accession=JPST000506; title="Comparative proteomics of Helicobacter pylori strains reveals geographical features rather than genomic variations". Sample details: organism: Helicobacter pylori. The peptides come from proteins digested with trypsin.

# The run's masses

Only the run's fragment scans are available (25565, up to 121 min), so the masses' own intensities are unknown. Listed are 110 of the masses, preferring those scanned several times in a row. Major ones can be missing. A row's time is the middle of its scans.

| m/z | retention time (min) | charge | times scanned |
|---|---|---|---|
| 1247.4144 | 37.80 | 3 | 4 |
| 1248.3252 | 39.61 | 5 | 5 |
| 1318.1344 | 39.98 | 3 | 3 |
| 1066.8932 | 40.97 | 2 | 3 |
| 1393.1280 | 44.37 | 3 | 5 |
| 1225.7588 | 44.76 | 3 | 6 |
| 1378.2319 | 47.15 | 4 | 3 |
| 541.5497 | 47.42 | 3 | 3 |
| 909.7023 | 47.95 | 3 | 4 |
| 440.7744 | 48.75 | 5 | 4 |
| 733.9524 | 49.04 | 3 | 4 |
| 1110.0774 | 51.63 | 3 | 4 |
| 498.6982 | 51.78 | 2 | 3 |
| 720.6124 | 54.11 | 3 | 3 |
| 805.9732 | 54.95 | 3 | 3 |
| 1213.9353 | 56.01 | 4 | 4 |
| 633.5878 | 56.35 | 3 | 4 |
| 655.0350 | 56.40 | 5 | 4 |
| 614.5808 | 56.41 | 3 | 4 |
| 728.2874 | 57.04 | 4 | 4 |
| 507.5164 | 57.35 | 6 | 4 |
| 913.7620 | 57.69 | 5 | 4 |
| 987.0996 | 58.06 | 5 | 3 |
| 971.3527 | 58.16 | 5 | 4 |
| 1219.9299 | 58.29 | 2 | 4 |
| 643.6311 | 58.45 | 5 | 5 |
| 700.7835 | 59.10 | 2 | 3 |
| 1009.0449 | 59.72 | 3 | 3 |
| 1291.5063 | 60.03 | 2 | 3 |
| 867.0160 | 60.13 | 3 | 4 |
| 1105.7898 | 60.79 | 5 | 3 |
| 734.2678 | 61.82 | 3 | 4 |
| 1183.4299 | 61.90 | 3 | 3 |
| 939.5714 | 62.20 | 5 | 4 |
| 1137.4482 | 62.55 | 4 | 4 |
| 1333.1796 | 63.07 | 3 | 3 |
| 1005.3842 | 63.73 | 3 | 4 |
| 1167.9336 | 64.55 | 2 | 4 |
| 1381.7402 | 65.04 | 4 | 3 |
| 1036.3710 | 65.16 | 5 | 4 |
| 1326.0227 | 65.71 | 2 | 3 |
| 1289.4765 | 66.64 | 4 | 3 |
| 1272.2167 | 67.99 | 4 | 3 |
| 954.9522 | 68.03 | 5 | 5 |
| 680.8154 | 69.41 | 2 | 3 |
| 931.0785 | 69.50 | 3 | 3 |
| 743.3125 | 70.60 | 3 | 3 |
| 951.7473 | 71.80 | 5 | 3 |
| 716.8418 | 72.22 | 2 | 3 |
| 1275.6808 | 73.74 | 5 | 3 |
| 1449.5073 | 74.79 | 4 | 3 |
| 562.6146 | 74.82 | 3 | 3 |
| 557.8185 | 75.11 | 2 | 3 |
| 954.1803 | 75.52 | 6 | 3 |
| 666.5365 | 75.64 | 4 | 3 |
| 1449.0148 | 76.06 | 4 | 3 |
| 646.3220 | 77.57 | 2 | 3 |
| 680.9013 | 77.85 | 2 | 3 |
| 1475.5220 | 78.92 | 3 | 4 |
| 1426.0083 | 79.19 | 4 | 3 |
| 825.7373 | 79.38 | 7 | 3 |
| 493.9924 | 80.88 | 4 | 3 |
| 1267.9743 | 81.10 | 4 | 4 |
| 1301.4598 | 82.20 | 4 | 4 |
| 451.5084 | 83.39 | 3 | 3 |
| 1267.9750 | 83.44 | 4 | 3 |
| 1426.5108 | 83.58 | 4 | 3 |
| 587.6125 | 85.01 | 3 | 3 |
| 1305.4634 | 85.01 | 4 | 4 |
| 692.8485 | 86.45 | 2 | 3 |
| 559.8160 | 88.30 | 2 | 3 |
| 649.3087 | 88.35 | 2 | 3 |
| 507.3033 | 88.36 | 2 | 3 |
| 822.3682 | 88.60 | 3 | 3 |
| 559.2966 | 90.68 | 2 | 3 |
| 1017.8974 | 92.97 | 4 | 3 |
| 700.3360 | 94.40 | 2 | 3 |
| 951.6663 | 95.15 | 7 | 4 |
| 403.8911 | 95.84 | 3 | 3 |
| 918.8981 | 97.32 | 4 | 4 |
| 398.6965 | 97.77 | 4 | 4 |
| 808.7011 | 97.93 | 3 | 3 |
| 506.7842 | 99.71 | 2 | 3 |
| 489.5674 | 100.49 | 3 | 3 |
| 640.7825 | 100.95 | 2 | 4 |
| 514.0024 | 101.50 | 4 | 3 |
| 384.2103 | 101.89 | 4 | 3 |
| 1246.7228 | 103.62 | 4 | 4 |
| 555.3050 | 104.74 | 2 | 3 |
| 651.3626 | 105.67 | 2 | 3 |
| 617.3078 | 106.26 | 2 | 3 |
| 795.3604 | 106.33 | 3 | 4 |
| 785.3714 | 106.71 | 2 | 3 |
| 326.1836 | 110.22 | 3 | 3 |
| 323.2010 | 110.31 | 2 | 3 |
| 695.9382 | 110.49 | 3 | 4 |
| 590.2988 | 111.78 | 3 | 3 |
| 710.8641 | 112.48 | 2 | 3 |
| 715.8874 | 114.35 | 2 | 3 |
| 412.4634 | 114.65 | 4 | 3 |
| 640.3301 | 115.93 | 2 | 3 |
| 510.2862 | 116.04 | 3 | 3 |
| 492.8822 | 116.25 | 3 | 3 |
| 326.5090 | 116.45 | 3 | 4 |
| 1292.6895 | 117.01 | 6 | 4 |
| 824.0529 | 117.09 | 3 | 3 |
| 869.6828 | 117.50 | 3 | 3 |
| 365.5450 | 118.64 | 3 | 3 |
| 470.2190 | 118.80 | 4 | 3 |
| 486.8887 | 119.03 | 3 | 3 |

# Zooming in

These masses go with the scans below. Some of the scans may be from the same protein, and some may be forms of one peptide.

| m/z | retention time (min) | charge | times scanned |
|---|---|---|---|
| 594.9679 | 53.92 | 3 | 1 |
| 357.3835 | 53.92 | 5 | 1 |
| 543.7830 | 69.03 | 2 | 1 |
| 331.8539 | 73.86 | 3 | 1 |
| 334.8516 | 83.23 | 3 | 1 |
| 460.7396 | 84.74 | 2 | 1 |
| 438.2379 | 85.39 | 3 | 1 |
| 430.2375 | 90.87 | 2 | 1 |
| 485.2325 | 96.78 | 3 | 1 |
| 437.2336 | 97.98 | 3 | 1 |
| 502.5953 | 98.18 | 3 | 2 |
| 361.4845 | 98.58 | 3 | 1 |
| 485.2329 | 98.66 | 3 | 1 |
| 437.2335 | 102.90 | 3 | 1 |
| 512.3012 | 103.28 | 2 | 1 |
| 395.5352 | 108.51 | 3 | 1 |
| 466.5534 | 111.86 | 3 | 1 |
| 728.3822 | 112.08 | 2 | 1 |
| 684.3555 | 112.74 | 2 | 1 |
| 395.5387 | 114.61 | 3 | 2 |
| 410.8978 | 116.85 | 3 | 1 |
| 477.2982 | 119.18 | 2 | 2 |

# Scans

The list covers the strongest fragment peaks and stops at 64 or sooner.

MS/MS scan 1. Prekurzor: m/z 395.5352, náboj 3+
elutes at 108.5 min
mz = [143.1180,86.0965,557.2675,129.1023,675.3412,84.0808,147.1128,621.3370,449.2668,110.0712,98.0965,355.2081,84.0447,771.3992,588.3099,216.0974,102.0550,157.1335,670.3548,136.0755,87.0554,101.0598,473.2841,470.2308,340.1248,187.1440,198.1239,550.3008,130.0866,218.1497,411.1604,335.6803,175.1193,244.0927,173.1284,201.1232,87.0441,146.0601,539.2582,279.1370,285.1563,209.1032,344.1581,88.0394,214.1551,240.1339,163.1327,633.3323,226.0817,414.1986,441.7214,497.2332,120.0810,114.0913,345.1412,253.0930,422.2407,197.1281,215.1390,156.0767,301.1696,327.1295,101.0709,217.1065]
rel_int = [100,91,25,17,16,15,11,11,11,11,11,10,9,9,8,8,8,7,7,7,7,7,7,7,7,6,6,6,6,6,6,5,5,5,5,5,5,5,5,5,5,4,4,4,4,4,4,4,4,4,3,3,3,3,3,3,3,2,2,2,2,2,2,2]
Proposed peptides:
- [Carbamidomethyl]-LNETLSDHAK (confidence 75%)
Protein: NAD(P)H-dependent oxidoreductase (F7218_07480, A0A5M8VN75), if the peptide is right
Fragment ions:
imm. E-H2O 84.0447
imm. K-NH3 84.0808
imm. L/I 86.0965
imm. N 87.0554
imm. D 88.0394
imm. E 102.0550
imm. H 110.0712
y1-H2O 129.1023
y1-NH3 130.0866
a1 143.1180
y1 147.1128
int. TL-CO 187.1440
int. TL-H2O 197.1281
y2-NH3 201.1232
int. HA 209.1032
int. TL 215.1390
int. NE-CO 216.0974
y2 218.1497
int. NE-H2O 226.0817
int. NE 244.0927
int. DH 253.0930
y5²⁺ 279.1370
b2 285.1563
int. NET-H2O 327.1295
y6²⁺ 335.6803
int. SDH 340.1248
int. NET 345.1412
y3 355.2081
int. SDHA 411.1604
b3 414.1986
y8-H2O²⁺ 441.7214
y4 470.2308
b4-H2O 497.2332
y5-H2O 539.2582
y5 557.2675
y6 670.3548
y7 771.3992

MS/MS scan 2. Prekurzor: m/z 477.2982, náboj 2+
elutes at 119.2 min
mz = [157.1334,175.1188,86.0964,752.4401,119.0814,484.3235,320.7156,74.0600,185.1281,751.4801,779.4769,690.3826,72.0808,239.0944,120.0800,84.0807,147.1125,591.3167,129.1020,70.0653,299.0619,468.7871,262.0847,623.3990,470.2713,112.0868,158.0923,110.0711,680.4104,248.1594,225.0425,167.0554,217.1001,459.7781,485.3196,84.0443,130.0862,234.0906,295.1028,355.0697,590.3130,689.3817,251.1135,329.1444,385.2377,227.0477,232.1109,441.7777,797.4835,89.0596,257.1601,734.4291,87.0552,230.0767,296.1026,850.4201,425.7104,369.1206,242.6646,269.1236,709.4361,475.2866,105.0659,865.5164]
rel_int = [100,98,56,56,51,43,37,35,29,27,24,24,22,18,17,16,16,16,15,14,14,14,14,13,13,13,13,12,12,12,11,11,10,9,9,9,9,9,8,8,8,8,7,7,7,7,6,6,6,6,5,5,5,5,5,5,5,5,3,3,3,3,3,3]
Proposed peptides:
- AIERPLVR (confidence 99%)
Protein: Lon protease (lon, P55995)
Fragment ions:
imm. P 70.0653
imm. V 72.0808
imm. E-H2O 84.0443
imm. L/I 86.0964
imm. R-NH3 112.0868
a2 157.1334
y1-NH3 158.0923
y1 175.1188
b2 185.1281
y4²⁺ 242.6646
y2-NH3 257.1601
y5²⁺ 320.7156
y6²⁺ 385.2377
y7²⁺ 441.7777
prec-NH3²⁺ 468.7871
b4 470.2713
y4 484.3235
y5-NH3 623.3990
b6 680.4104
a7 751.4801
y6-NH3 752.4401
b7 779.4769
y7-NH3 865.5164

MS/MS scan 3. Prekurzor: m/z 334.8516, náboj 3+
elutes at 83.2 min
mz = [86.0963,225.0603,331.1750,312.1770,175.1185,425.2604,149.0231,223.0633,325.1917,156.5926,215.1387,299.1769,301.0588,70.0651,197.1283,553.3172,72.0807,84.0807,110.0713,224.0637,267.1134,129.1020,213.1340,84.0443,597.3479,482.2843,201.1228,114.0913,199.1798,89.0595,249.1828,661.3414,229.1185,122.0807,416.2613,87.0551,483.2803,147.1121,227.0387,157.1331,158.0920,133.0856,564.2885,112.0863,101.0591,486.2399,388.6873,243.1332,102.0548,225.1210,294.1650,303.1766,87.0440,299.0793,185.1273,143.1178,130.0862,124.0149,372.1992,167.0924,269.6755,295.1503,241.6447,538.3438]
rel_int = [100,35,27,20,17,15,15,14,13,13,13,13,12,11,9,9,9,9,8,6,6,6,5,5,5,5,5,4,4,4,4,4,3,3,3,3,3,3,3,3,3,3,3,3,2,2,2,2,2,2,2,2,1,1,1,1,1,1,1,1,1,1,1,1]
Proposed peptides:
- ILDPNM[Oxidation]RK (confidence 95%)
Protein: Large ribosomal subunit assembly factor BipA (bipA, O25225)
Fragment ions:
imm. P 70.0651
imm. K-NH3 84.0807
imm. L/I 86.0963
imm. N 87.0551
imm. R-NH3 112.0863
y1-H2O 129.1020
y1-NH3 130.0862
y1 147.1121
a2 199.1798
y5-CH4SO²⁺ 299.1769
y5²⁺ 331.1750
y6²⁺ 388.6873
y4 564.2885
y5-CH4SO 597.3479
y5 661.3414

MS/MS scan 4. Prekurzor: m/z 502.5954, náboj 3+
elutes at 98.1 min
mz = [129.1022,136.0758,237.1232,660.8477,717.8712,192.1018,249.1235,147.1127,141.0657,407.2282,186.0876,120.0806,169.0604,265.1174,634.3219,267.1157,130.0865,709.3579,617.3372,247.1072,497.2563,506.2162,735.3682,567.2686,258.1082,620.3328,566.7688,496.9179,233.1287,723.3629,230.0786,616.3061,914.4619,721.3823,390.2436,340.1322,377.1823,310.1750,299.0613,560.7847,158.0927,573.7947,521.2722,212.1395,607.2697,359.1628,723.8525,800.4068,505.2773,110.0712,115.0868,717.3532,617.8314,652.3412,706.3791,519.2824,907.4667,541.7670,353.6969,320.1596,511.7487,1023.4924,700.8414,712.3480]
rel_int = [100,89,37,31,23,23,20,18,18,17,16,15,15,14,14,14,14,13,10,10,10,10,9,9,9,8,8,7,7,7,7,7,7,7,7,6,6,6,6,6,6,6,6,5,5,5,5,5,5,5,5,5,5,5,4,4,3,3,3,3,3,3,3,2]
Proposed peptides:
- ANSLREEGKNPYK (confidence 99%)
Protein: a variant or close relative of Lysine--tRNA ligase (lysS, P56126)
Fragment ions:
y1-H2O 129.1022
y1-NH3 130.0865
imm. Y 136.0758
y1 147.1127
a2 158.0927
b2-NH3 169.0604
b2 186.0876
y2 310.1750
y6²⁺ 353.6969
y3 407.2282
prec-NH3³⁺ 496.9179
prec-NH3³⁺+i 497.2563
y4 521.2722
b10-NH3²⁺ 541.7670
y9²⁺ 560.7847
y10²⁺ 617.3372
y11-NH3²⁺ 652.3412
y11²⁺ 660.8477
y6 706.3791
y12-NH3²⁺ 709.3579
y12²⁺ 717.8712

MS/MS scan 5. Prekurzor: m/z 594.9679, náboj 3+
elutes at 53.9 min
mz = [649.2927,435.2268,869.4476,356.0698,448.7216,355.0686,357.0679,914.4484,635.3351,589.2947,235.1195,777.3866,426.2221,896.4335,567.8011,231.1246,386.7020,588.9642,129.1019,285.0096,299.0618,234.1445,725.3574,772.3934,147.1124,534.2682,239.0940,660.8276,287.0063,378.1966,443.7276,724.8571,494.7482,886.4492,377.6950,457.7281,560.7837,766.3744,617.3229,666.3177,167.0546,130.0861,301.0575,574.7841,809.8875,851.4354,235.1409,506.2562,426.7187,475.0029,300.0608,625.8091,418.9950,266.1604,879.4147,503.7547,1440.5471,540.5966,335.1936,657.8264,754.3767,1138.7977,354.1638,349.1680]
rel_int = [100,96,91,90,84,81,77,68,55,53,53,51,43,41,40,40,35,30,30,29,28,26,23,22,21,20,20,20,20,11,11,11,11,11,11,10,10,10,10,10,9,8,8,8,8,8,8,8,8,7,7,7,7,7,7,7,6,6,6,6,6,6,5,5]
Proposed peptides:
- VYRDDKHPHTAQTSK (confidence 99%)
Protein: Large ribosomal subunit protein uL13 (rplM, P56038)
Fragment ions:
y1-H2O 129.1019
y1-NH3 130.0861
y1 147.1124
y2 234.1445
int. HP 235.1195
a2 235.1409
int. KH 266.1604
y3 335.1936
y7-H2O²⁺ 377.6950
y7²⁺ 386.7020
y8-H2O²⁺ 426.2221
y8-NH3²⁺ 426.7187
y8²⁺ 435.2268
b7-H2O²⁺ 448.7216
b7²⁺ 457.7281
y9-H2O²⁺ 494.7482
y9²⁺ 503.7547
b8²⁺ 506.2562
b4 534.2682
y10²⁺ 567.8011
b9²⁺ 574.7841
prec-H2O³⁺ 588.9642
prec-NH3³⁺ 589.2947
y6-H2O 617.3229
y6 635.3351
b5 649.2927
b11²⁺ 660.8276
b12²⁺ 724.8571
y7-H2O 754.3767
b13-H2O²⁺ 766.3744
y7 772.3934
b6 777.3866
b14-H2O²⁺ 809.8875
y8-H2O 851.4354
y8 869.4476
a7 886.4492
b7-H2O 896.4335
b7 914.4484

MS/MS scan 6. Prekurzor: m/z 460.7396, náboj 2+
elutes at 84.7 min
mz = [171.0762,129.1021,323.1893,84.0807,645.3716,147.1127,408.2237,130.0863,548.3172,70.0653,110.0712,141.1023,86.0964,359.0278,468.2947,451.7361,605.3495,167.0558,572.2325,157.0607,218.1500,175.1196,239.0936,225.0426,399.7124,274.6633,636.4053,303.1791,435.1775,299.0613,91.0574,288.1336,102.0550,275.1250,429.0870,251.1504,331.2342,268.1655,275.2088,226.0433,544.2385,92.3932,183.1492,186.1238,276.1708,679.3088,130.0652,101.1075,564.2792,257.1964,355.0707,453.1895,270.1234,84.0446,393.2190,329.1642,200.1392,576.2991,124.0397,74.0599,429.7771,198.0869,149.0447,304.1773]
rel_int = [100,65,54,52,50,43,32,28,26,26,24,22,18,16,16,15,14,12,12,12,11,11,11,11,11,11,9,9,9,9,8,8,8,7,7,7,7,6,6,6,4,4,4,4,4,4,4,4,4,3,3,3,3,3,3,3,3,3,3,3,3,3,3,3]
Proposed peptides:
- EWHHLAK (confidence 98%)
Protein: ABC transporter ATP-binding protein (C2842_01300, A0AAC8N1G2)
Fragment ions:
imm. E-H2O 84.0446
imm. K-NH3 84.0807
imm. L/I 86.0964
imm. K 101.1075
a1 102.0550
imm. H 110.0712
y1-H2O 129.1021
y1-NH3 130.0863
y1 147.1127
y2-H2O 200.1392
y2 218.1500
a2 288.1336
y5²⁺ 303.1791
y3 331.2342
b3-H2O 435.1775
prec-H2O²⁺ 451.7361
b3 453.1895
y4 468.2947
b4-H2O 572.2325
y5 605.3495

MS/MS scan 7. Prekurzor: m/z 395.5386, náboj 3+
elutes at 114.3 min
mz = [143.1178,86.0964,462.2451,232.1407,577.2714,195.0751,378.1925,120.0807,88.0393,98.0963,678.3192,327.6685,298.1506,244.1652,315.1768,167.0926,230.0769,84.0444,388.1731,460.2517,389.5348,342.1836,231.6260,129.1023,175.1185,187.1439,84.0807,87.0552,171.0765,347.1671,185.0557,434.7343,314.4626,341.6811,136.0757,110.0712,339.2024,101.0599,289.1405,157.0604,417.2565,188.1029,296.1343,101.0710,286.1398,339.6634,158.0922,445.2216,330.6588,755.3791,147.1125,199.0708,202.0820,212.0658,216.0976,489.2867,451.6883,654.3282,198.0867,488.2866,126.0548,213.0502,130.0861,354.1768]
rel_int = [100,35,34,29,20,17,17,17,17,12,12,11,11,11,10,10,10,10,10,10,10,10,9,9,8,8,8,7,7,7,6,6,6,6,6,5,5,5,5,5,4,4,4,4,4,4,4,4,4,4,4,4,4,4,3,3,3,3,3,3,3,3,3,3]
Proposed peptides:
- QSTITH[Carbamidomethyl]IDGR (confidence 90%)
Protein: Large ribosomal subunit protein uL18 (rplR, P56043)
Fragment ions:
imm. Q-NH3 84.0444
imm. L/I 86.0964
imm. D 88.0393
a1 101.0710
imm. H 110.0712
y1-NH3 158.0922
y1 175.1185
a2 188.1029
b2-H2O 198.0867
b2-NH3 199.0708
b2 216.0976
y2 232.1407
int. IDG 286.1398
y5²⁺ 327.6685
y3 347.1671
b6-H2O²⁺ 354.1768
y6²⁺ 378.1925
prec-H2O³⁺ 389.5348
y7²⁺ 434.7343
y4 460.2517
y5 654.3282
y6 755.3791

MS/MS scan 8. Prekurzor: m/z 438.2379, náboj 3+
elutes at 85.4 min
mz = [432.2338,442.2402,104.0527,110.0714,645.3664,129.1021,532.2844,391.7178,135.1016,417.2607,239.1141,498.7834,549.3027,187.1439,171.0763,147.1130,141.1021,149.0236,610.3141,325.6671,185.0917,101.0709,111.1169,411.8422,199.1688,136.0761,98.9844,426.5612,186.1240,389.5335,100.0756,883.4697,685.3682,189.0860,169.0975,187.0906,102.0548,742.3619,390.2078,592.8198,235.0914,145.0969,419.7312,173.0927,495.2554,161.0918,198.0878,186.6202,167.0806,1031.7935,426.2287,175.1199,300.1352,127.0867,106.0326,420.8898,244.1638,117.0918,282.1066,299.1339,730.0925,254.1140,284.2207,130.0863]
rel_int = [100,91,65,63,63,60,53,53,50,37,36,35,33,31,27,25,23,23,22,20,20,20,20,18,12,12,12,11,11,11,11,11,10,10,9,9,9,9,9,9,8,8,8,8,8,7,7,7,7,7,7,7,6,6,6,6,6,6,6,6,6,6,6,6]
Proposed peptides: unknown

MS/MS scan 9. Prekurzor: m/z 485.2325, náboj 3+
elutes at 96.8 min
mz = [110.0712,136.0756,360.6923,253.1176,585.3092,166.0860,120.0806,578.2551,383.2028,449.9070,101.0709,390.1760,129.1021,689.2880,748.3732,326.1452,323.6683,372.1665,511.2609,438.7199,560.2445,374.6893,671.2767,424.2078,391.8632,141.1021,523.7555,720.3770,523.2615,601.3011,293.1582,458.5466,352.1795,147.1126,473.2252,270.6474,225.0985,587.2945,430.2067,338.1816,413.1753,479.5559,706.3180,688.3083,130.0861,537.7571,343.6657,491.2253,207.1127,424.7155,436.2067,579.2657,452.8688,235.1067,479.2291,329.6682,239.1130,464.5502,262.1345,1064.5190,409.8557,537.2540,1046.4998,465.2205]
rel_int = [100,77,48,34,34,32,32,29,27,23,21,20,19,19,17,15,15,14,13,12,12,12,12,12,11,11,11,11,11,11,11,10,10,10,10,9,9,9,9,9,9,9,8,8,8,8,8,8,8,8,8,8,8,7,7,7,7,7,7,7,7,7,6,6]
Proposed peptides:
- KRE[Carbamidomethyl]NYQSTHSF (confidence 40%)
- [Carbamidomethyl]-KRENYQSTHSF (confidence 10%)
Too few site-determining ions to place the modification firmly.
Protein: Hydrogenase/urease maturation factor HypB (hypB, Q9ZKU8), if the peptide is right
Fragment ions (best match):
imm. Q 101.0709
imm. H 110.0712
imm. F 120.0806
imm. Y 136.0756
y1 166.0860
int. HS 225.0985
y2-H2O 235.1067
int. TH 239.1130
y2 253.1176
b4²⁺ 293.1582
int. STH 326.1452
y3-H2O 372.1665
b5²⁺ 374.6893
y3 390.1760
int. STHS 413.1753
b6-NH3²⁺ 430.2067
b6²⁺ 438.7199
b7-H2O²⁺ 473.2252
prec-H2O³⁺ 479.2291
prec-NH3³⁺ 479.5559
y4 491.2253
b8-H2O²⁺ 523.7555
y5-H2O 560.2445
y5 578.2551
b4 585.3092
y6-H2O 688.3083
y6-NH3 689.2880
y6 706.3180
a5 720.3770
b5 748.3732
b8-H2O 1046.4998
b8 1064.5190

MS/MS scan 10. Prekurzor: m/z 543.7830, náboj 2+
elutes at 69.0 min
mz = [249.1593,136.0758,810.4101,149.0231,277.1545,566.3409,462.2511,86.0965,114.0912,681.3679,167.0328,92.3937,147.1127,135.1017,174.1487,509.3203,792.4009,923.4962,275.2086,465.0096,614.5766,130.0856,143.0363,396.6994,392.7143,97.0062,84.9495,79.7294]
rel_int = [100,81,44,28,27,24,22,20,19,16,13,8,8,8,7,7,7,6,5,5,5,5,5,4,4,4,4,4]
Proposed peptides:
- YLEDGPHKK (confidence 99%)
Protein: a variant or close relative of Lon protease (lon, P55995)
Fragment ions:
imm. L/I 86.0965
y1-NH3 130.0856
imm. Y 136.0758
y1 147.1127
a2 249.1593
y2 275.2086
b2 277.1545
y7-H2O²⁺ 396.6994
y8²⁺ 462.2511
y4 509.3203
y5 566.3409
y6 681.3679
y7-H2O 792.4009
y7 810.4101
y8 923.4962

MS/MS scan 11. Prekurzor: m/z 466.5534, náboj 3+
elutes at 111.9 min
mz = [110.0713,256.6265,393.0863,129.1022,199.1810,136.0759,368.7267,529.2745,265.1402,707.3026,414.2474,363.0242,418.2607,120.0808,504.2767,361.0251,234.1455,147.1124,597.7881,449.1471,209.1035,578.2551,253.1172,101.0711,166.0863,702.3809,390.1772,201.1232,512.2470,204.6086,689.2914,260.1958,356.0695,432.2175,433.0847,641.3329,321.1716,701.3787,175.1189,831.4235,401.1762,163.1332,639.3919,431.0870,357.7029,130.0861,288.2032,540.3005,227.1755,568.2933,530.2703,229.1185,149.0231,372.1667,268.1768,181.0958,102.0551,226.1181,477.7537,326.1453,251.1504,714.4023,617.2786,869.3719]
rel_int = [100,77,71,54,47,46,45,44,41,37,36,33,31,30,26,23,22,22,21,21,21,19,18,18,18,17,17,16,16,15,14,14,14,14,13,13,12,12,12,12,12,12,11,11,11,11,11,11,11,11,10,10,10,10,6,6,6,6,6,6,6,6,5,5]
Proposed peptides:
- KREN[Deamidated]YQSTHSF (confidence 98%)
Protein: Hydrogenase/urease maturation factor HypB (hypB, Q9ZKU8)
Fragment ions:
imm. Q 101.0711
imm. E 102.0551
imm. H 110.0713
imm. F 120.0808
imm. Y 136.0759
y1 166.0863
y2 253.1172
b4-NH3²⁺ 256.6265
b4²⁺ 265.1402
b2-NH3 268.1768
int. STH 326.1453
y3-H2O 372.1667
y3 390.1772
int. REN[Deamidated] 401.1762
b3 414.2474
b4-NH3 512.2470
b4 529.2745
y5 578.2551
y6-NH3 689.2914
y7 869.3719

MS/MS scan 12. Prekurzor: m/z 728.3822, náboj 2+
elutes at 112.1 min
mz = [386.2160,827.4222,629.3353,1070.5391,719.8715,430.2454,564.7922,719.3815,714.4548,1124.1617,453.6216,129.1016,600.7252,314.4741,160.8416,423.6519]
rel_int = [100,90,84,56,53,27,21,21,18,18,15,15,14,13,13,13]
Proposed peptides:
- LVDRDIDKDNPR (confidence 90%)
Protein: 4-hydroxybenzoate polyprenyltransferase (C2842_07055, A0AAC8N3B1)
Fragment ions:
y3 386.2160
y9²⁺ 564.7922
y5 629.3353
prec-H2O²⁺ 719.3815
prec-NH3²⁺ 719.8715
b7 827.4222
b9 1070.5391

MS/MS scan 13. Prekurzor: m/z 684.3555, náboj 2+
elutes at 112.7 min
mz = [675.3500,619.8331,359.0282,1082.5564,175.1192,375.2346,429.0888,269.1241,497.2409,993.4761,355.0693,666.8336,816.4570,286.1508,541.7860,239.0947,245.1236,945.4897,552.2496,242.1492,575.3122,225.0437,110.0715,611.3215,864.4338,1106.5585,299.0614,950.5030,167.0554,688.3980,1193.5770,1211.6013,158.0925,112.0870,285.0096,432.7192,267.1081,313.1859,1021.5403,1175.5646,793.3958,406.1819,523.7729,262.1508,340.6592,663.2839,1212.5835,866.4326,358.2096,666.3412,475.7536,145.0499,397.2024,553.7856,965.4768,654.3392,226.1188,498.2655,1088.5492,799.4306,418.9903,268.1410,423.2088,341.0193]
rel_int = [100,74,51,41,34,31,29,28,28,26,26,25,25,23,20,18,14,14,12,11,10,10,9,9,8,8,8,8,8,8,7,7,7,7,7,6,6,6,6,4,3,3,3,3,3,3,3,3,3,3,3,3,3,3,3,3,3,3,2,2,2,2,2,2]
Proposed peptides:
- ERHEQIAEISR (confidence 99%)
Protein: Replicative DNA helicase DnaB (dnaB, O25916)
Fragment ions:
imm. H 110.0715
imm. R-NH3 112.0870
y1-NH3 158.0925
y1 175.1192
int. QI 242.1492
y2-NH3 245.1236
y2 262.1508
int. HE 267.1081
b2-H2O 268.1410
b2-NH3 269.1241
b2 286.1508
int. QIA 313.1859
b5²⁺ 340.6592
y3-NH3 358.2096
y3 375.2346
b6²⁺ 397.2024
b3-NH3 406.1819
b3 423.2088
b7²⁺ 432.7192
b8²⁺ 497.2409
y9²⁺ 541.7860
b4 552.2496
b9²⁺ 553.7856
y5 575.3122
y10-NH3²⁺ 611.3215
y10²⁺ 619.8331
b5-NH3 663.2839
prec-H2O²⁺ 675.3500
y6 688.3980
b6 793.3958
y7-NH3 799.4306
y7 816.4570
b7 864.4338
y8 945.4897
a8 965.4768
b8 993.4761
y9 1082.5564
b9-H2O 1088.5492
b9 1106.5585
b10 1193.5770

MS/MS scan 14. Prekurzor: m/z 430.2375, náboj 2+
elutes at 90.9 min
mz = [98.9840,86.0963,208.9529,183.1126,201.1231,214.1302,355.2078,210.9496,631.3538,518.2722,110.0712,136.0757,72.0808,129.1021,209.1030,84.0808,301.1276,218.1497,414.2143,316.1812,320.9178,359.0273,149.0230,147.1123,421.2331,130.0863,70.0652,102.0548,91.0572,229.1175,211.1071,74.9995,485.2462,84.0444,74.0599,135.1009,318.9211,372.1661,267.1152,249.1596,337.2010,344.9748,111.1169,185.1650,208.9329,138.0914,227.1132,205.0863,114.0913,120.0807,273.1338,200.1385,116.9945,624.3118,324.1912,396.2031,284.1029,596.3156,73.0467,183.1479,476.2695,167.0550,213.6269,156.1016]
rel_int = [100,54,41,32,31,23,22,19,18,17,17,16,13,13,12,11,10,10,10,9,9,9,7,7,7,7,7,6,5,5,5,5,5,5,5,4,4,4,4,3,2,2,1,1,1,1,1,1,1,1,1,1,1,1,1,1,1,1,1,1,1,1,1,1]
Proposed peptides:
- EVLYHAK (confidence 98%)
Protein: Glycine--tRNA ligase beta subunit (glyS, Q9ZKM9)
Fragment ions:
imm. V 72.0808
imm. E-H2O 84.0444
imm. K-NH3 84.0808
imm. L/I 86.0963
a1 102.0548
imm. H 110.0712
y1-H2O 129.1021
y1-NH3 130.0863
imm. Y 136.0757
y1 147.1123
y2-H2O 200.1385
a2 201.1231
b2-H2O 211.1071
y2 218.1497
b2 229.1175
y5²⁺ 316.1812
b3-H2O 324.1912
y3 355.2078
int. YHA 372.1661
int. LYH 414.2143
prec-H2O²⁺ 421.2331
int. LYHA 485.2462
y4 518.2722
b5-H2O 624.3118
y5 631.3538

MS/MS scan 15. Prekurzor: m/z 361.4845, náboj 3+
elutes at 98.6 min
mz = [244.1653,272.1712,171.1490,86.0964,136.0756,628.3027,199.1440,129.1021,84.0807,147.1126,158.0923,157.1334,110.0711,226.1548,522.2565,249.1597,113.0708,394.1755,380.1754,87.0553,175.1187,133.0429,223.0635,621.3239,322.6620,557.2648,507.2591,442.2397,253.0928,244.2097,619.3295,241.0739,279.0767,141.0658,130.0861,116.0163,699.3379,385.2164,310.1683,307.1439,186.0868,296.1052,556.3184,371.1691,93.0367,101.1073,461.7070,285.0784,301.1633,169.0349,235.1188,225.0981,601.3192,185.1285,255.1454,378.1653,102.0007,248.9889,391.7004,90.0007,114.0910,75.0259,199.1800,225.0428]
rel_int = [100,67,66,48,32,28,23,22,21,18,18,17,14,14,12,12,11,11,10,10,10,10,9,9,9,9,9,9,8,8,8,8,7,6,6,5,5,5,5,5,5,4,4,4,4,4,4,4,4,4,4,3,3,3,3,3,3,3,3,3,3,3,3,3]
Proposed peptides:
- C[Carbamidomethyl]YDHLSC[Carbamidomethyl]K (confidence 99%)
Protein: a variant or close relative of Replicative DNA helicase DnaB (dnaB, O25916)
Fragment ions:
imm. K-NH3 84.0807
imm. L/I 86.0964
imm. K 101.1073
imm. H 110.0711
y1-H2O 129.1021
y1-NH3 130.0861
a1 133.0429
imm. Y 136.0756
y1 147.1126
a2 296.1052
y2 307.1439
y5²⁺ 322.6620
y6-H2O²⁺ 371.1691
y6²⁺ 380.1754
y3 394.1755
y7²⁺ 461.7070
y4 507.2591

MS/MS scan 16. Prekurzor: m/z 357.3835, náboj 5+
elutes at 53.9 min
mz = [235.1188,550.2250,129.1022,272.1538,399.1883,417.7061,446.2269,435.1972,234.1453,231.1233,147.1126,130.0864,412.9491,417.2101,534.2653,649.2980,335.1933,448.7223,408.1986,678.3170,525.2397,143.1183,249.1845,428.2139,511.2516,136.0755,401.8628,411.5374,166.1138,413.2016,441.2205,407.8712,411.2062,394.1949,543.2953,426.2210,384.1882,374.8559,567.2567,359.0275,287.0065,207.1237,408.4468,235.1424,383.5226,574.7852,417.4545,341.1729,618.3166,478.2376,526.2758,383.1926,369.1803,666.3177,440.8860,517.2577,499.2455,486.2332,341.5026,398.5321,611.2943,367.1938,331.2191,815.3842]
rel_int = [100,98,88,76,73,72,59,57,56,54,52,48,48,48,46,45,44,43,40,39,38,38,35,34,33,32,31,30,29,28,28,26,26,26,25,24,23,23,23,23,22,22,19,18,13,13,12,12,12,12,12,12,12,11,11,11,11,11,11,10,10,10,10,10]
Same neutral mass as scan 5, at another charge and at about the same time. The peaks in common include that scan's b4, b5, b9²⁺, y1, y2 and y3.
Proposed peptides:
- VYRDDKHPHTAQTSK (confidence 99%)
Protein: Large ribosomal subunit protein uL13 (rplM, P56038)
Fragment ions:
y1-H2O 129.1022
y1-NH3 130.0864
imm. Y 136.0755
y1 147.1126
y2 234.1453
a2 235.1424
y3 335.1933
b9³⁺ 383.5226
b10³⁺ 417.2101
y8-H2O²⁺ 426.2210
int. YRD 435.1972
b11³⁺ 440.8860
y4-NH3 446.2269
b7-H2O²⁺ 448.7223
b13³⁺ 517.2577
b4 534.2653
int. YRDD 550.2250
b9²⁺ 574.7852
y6-NH3 618.3166
b5 649.2980

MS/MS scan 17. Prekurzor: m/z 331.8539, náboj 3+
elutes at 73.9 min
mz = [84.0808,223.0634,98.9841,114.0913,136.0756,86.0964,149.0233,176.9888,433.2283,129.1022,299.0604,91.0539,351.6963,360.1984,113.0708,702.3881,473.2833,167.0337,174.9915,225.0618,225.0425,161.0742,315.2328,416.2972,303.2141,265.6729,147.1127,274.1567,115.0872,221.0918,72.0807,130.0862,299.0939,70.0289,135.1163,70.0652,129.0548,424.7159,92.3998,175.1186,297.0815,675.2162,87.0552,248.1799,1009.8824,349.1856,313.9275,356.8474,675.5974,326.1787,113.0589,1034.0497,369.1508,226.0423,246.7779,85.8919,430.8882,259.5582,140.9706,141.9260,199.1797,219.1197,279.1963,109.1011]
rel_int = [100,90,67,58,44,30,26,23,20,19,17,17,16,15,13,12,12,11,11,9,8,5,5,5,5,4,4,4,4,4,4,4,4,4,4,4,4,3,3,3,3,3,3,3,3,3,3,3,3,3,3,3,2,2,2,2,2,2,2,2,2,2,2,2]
Proposed peptides:
- KYGDNLRK (confidence 99%)
Protein: a variant or close relative of Chemotaxis protein CheV3 (cheV3, O25154)
Fragment ions:
imm. K-NH3 84.0808
imm. L/I 86.0964
imm. N 87.0552
y1-H2O 129.1022
y1-NH3 130.0862
imm. Y 136.0756
y1 147.1127
y4²⁺ 265.6729
b2-H2O 274.1567
y2 303.2141
prec-NH3³⁺ 326.1787
b3 349.1856
y6²⁺ 351.6963
y3 416.2972
y7-NH3²⁺ 424.7159
y7²⁺ 433.2283
y6 702.3881

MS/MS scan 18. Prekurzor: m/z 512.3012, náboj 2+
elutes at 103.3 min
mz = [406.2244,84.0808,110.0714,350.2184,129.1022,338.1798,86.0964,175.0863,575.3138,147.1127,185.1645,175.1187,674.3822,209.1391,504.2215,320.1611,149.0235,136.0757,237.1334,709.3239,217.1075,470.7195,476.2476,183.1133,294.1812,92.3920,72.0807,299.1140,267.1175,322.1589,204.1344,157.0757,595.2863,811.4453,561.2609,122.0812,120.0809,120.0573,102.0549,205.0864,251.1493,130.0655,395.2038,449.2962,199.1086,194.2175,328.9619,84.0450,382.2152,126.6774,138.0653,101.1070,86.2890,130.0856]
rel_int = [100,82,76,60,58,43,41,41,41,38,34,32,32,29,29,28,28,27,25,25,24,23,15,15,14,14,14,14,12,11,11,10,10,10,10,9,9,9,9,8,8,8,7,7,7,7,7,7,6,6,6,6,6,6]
Proposed peptides:
- VIHVVGTNGK (confidence 99%)
Protein: Dihydrofolate synthase/folylpolyglutamate synthase (A0A6F8ESS2)
Fragment ions:
imm. V 72.0807
imm. K-NH3 84.0808
imm. L/I 86.0964
imm. K 101.1070
imm. H 110.0714
y1-H2O 129.1022
y1-NH3 130.0856
y1 147.1127
a2 185.1645
y2 204.1344
int. HV-CO 209.1391
int. HV 237.1334
int. IH 251.1493
b3 350.2184
y8²⁺ 406.2244
y5 476.2476
y6 575.3138
y7 674.3822
y8 811.4453

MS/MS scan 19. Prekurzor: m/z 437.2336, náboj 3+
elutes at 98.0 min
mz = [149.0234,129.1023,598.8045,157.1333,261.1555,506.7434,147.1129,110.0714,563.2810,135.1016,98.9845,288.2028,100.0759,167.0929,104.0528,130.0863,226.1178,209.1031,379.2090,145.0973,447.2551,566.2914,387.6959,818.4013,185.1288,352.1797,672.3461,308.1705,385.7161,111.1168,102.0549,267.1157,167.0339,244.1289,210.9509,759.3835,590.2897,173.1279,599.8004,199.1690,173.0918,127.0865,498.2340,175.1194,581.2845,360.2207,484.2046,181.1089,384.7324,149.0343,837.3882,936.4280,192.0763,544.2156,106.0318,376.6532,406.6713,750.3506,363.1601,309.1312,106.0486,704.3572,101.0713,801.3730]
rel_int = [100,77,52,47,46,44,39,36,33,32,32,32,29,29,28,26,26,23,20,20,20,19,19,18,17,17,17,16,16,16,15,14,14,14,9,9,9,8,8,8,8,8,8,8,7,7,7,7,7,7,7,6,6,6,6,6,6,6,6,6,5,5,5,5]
Proposed peptides:
- IALH[Carbamidomethyl]NQESVNK (confidence 90%)
Protein: site-specific DNA-methyltransferase (adenine-specific) (BIZ48_03595, A0A1Q9J9G4)
Fragment ions:
imm. Q 101.0713
imm. E 102.0549
imm. H 110.0714
y1-H2O 129.1023
y1-NH3 130.0863
y1 147.1129
a2 157.1333
b2 185.1288
y2-NH3 244.1289
y2 261.1555
y3 360.2207
int. ALH[Carbamidomethyl] 379.2090
y4 447.2551
y8-NH3²⁺ 498.2340
y8²⁺ 506.7434
y9²⁺ 563.2810
y10-NH3²⁺ 590.2897
y10²⁺ 598.8045
y6 704.3572
y7-NH3 801.3730
y7 818.4013

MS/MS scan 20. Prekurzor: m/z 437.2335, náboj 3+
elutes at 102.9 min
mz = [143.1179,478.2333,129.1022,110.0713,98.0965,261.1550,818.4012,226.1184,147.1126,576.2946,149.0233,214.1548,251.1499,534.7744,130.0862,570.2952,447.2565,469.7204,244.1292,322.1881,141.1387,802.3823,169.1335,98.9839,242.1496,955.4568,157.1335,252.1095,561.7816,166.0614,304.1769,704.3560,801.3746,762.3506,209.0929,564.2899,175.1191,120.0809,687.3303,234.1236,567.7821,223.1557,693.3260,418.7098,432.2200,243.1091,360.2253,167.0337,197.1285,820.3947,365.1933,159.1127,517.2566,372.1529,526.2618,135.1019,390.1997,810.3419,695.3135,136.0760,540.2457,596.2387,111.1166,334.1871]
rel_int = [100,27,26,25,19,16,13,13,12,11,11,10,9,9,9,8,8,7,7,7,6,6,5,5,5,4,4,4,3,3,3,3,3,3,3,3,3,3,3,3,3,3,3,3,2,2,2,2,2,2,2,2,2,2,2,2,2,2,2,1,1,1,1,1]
Same precursor as scan 19, but 5 min later. A modification may sit on another residue here, which would move the fragments between the two sites. Shared peaks include that scan's y1, y2, y3, y4, y6 and y7.
Proposed peptides:
- [Carbamidomethyl]-IALHNQESVNK (confidence 85%)
Protein: site-specific DNA-methyltransferase (adenine-specific) (BIZ48_03595, A0A1Q9J9G4)
Fragment ions:
imm. H 110.0713
y1-H2O 129.1022
y1-NH3 130.0862
a1 143.1179
y1 147.1126
a2 214.1548
int. LH-CO 223.1557
b2 242.1496
int. NQ 243.1091
y2-NH3 244.1292
int. LH 251.1499
int. HN 252.1095
y2 261.1550
int. ALH 322.1881
y3 360.2253
int. LHN 365.1933
int. NQE 372.1529
b7²⁺ 432.2200
y4 447.2565
y8-NH3²⁺ 469.7204
y8²⁺ 478.2333
y9-NH3²⁺ 526.2618
y9²⁺ 534.7744
y10-NH3²⁺ 561.7816
y10²⁺ 570.2952
y5 576.2946
y6-NH3 687.3303
y6 704.3560
y7-NH3 801.3746
y7 818.4012
y8 955.4568

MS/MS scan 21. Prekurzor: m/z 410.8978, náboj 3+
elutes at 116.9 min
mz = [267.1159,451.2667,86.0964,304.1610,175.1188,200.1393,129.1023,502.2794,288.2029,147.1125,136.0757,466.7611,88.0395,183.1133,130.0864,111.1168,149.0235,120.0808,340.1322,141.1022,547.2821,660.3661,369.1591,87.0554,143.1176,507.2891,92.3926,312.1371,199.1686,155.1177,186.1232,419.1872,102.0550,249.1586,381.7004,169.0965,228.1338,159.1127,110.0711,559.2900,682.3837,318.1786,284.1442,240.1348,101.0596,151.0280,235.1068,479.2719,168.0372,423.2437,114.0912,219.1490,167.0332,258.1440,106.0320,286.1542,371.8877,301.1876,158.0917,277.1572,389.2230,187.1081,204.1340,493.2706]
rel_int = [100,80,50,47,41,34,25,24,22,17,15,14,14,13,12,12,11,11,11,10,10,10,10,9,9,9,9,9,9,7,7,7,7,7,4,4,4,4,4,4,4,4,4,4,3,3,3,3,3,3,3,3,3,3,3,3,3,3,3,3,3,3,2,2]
Proposed peptides:
- NLASK[Carbamidomethyl]IKDER (confidence 90%)
Protein: Large ribosomal subunit protein uL15 (rplO, A0A0B2E160)
Fragment ions:
imm. L/I 86.0964
a1 87.0554
imm. D 88.0395
imm. E 102.0550
y1-NH3 158.0917
y1 175.1188
a2 200.1393
b2 228.1338
b5-H2O²⁺ 277.1572
y2 304.1610
y3 419.1872
y6²⁺ 423.2437
y7²⁺ 466.7611
y8-H2O²⁺ 493.2706
y8²⁺ 502.2794
y4 547.2821
y5 660.3661

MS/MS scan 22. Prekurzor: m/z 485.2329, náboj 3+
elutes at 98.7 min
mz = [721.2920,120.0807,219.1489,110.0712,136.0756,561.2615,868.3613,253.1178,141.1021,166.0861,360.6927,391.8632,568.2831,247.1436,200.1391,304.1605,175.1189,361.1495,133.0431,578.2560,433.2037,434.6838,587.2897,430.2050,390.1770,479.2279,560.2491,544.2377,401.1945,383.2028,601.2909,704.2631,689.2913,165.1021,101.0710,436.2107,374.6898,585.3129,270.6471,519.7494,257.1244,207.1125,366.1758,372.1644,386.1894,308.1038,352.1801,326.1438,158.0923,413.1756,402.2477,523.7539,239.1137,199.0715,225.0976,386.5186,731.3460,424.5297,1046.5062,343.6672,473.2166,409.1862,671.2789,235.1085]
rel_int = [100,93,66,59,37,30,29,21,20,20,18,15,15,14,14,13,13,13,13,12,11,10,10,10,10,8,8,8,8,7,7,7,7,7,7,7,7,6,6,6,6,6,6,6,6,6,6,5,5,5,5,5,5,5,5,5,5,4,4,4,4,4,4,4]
Proposed peptides:
- [Carbamidomethyl]-KRENYQSTHSF (confidence 40%)
- K[Carbamidomethyl]RENYQSTHSF (confidence 25%)
- KRE[Carbamidomethyl]NYQSTHSF (confidence 5%)
Too few site-determining ions to place the modification firmly.
Protein: Hydrogenase/urease maturation factor HypB (hypB, Q9ZKU8), if the peptide is right
Fragment ions (best match):
imm. Q 101.0710
imm. H 110.0712
imm. F 120.0807
imm. Y 136.0756
y1 166.0861
y2-H2O 235.1085
y2 253.1178
int. STH 326.1438
b5-NH3²⁺ 366.1758
y3-H2O 372.1644
b5²⁺ 374.6898
y3 390.1770
int. STHS 413.1756
b6-NH3²⁺ 430.2050
y4-H2O 473.2166
prec-H2O³⁺ 479.2279
b8-H2O²⁺ 523.7539
y5-H2O 560.2491
b4-NH3 568.2831
y5 578.2560
b4 585.3129
b9²⁺ 601.2909
y6-NH3 689.2913
b5-NH3 731.3460
b8-H2O 1046.5062

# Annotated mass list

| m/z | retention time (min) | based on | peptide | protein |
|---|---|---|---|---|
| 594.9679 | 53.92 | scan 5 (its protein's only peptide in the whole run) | VYRDDKHPHTAQTSK | rplM (rests on one peptide) |
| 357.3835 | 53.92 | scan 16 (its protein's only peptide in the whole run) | VYRDDKHPHTAQTSK | rplM (rests on one peptide) |
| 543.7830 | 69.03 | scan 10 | YLEDGPHKK | a variant or close relative of lon |
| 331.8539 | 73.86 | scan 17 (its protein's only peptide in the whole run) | KYGDNLRK | a variant or close relative of cheV3 (rests on one peptide) |
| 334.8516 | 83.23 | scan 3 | ILDPNM[Oxidation]RK | bipA |
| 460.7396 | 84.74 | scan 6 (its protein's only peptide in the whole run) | EWHHLAK | ABC transporter ATP-binding protein (A0AAC8N1G2) (rests on one peptide) |
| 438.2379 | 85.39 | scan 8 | unlabelled | - |
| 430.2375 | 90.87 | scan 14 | EVLYHAK | glyS |
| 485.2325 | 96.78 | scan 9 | KRE[Carbamidomethyl]NYQSTHSF (only a guess) | hypB, if the peptide is right |
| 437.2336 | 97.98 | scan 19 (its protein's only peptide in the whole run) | IALH[Carbamidomethyl]NQESVNK | site-specific DNA-methyltransferase (adenine-specific) (A0A1Q9J9G4) (rests on one peptide) |
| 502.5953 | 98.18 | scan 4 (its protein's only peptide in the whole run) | ANSLREEGKNPYK | a variant or close relative of lysS (rests on one peptide) |
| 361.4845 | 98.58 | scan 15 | C[Carbamidomethyl]YDHLSC[Carbamidomethyl]K | a variant or close relative of dnaB |
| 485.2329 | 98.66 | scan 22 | [Carbamidomethyl]-KRENYQSTHSF (only a guess) | hypB, if the peptide is right |
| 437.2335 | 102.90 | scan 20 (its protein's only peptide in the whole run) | [Carbamidomethyl]-IALHNQESVNK | site-specific DNA-methyltransferase (adenine-specific) (A0A1Q9J9G4) (rests on one peptide) |
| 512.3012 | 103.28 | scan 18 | VIHVVGTNGK | Dihydrofolate synthase/folylpolyglutamate synthase (A0A6F8ESS2) |
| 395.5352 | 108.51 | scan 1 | [Carbamidomethyl]-LNETLSDHAK (uncertain) | NAD(P)H-dependent oxidoreductase (A0A5M8VN75), if the peptide is right |
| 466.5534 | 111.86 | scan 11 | KREN[Deamidated]YQSTHSF | hypB |
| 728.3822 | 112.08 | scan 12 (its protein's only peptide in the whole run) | LVDRDIDKDNPR | 4-hydroxybenzoate polyprenyltransferase (A0AAC8N3B1) (rests on one peptide) |
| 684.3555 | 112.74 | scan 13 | ERHEQIAEISR | dnaB |
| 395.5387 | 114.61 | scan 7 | QSTITH[Carbamidomethyl]IDGR | rplR |
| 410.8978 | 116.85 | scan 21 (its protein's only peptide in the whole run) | NLASK[Carbamidomethyl]IKDER | rplO (rests on one peptide) |
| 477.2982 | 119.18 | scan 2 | AIERPLVR | lon |

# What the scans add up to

- Scans 2 and 10: 2 peptides of Lon protease (lon, P55995) or of its close relatives.
- Scans 13 and 15: 2 peptides of Replicative DNA helicase DnaB (dnaB, O25916) or of its close relatives.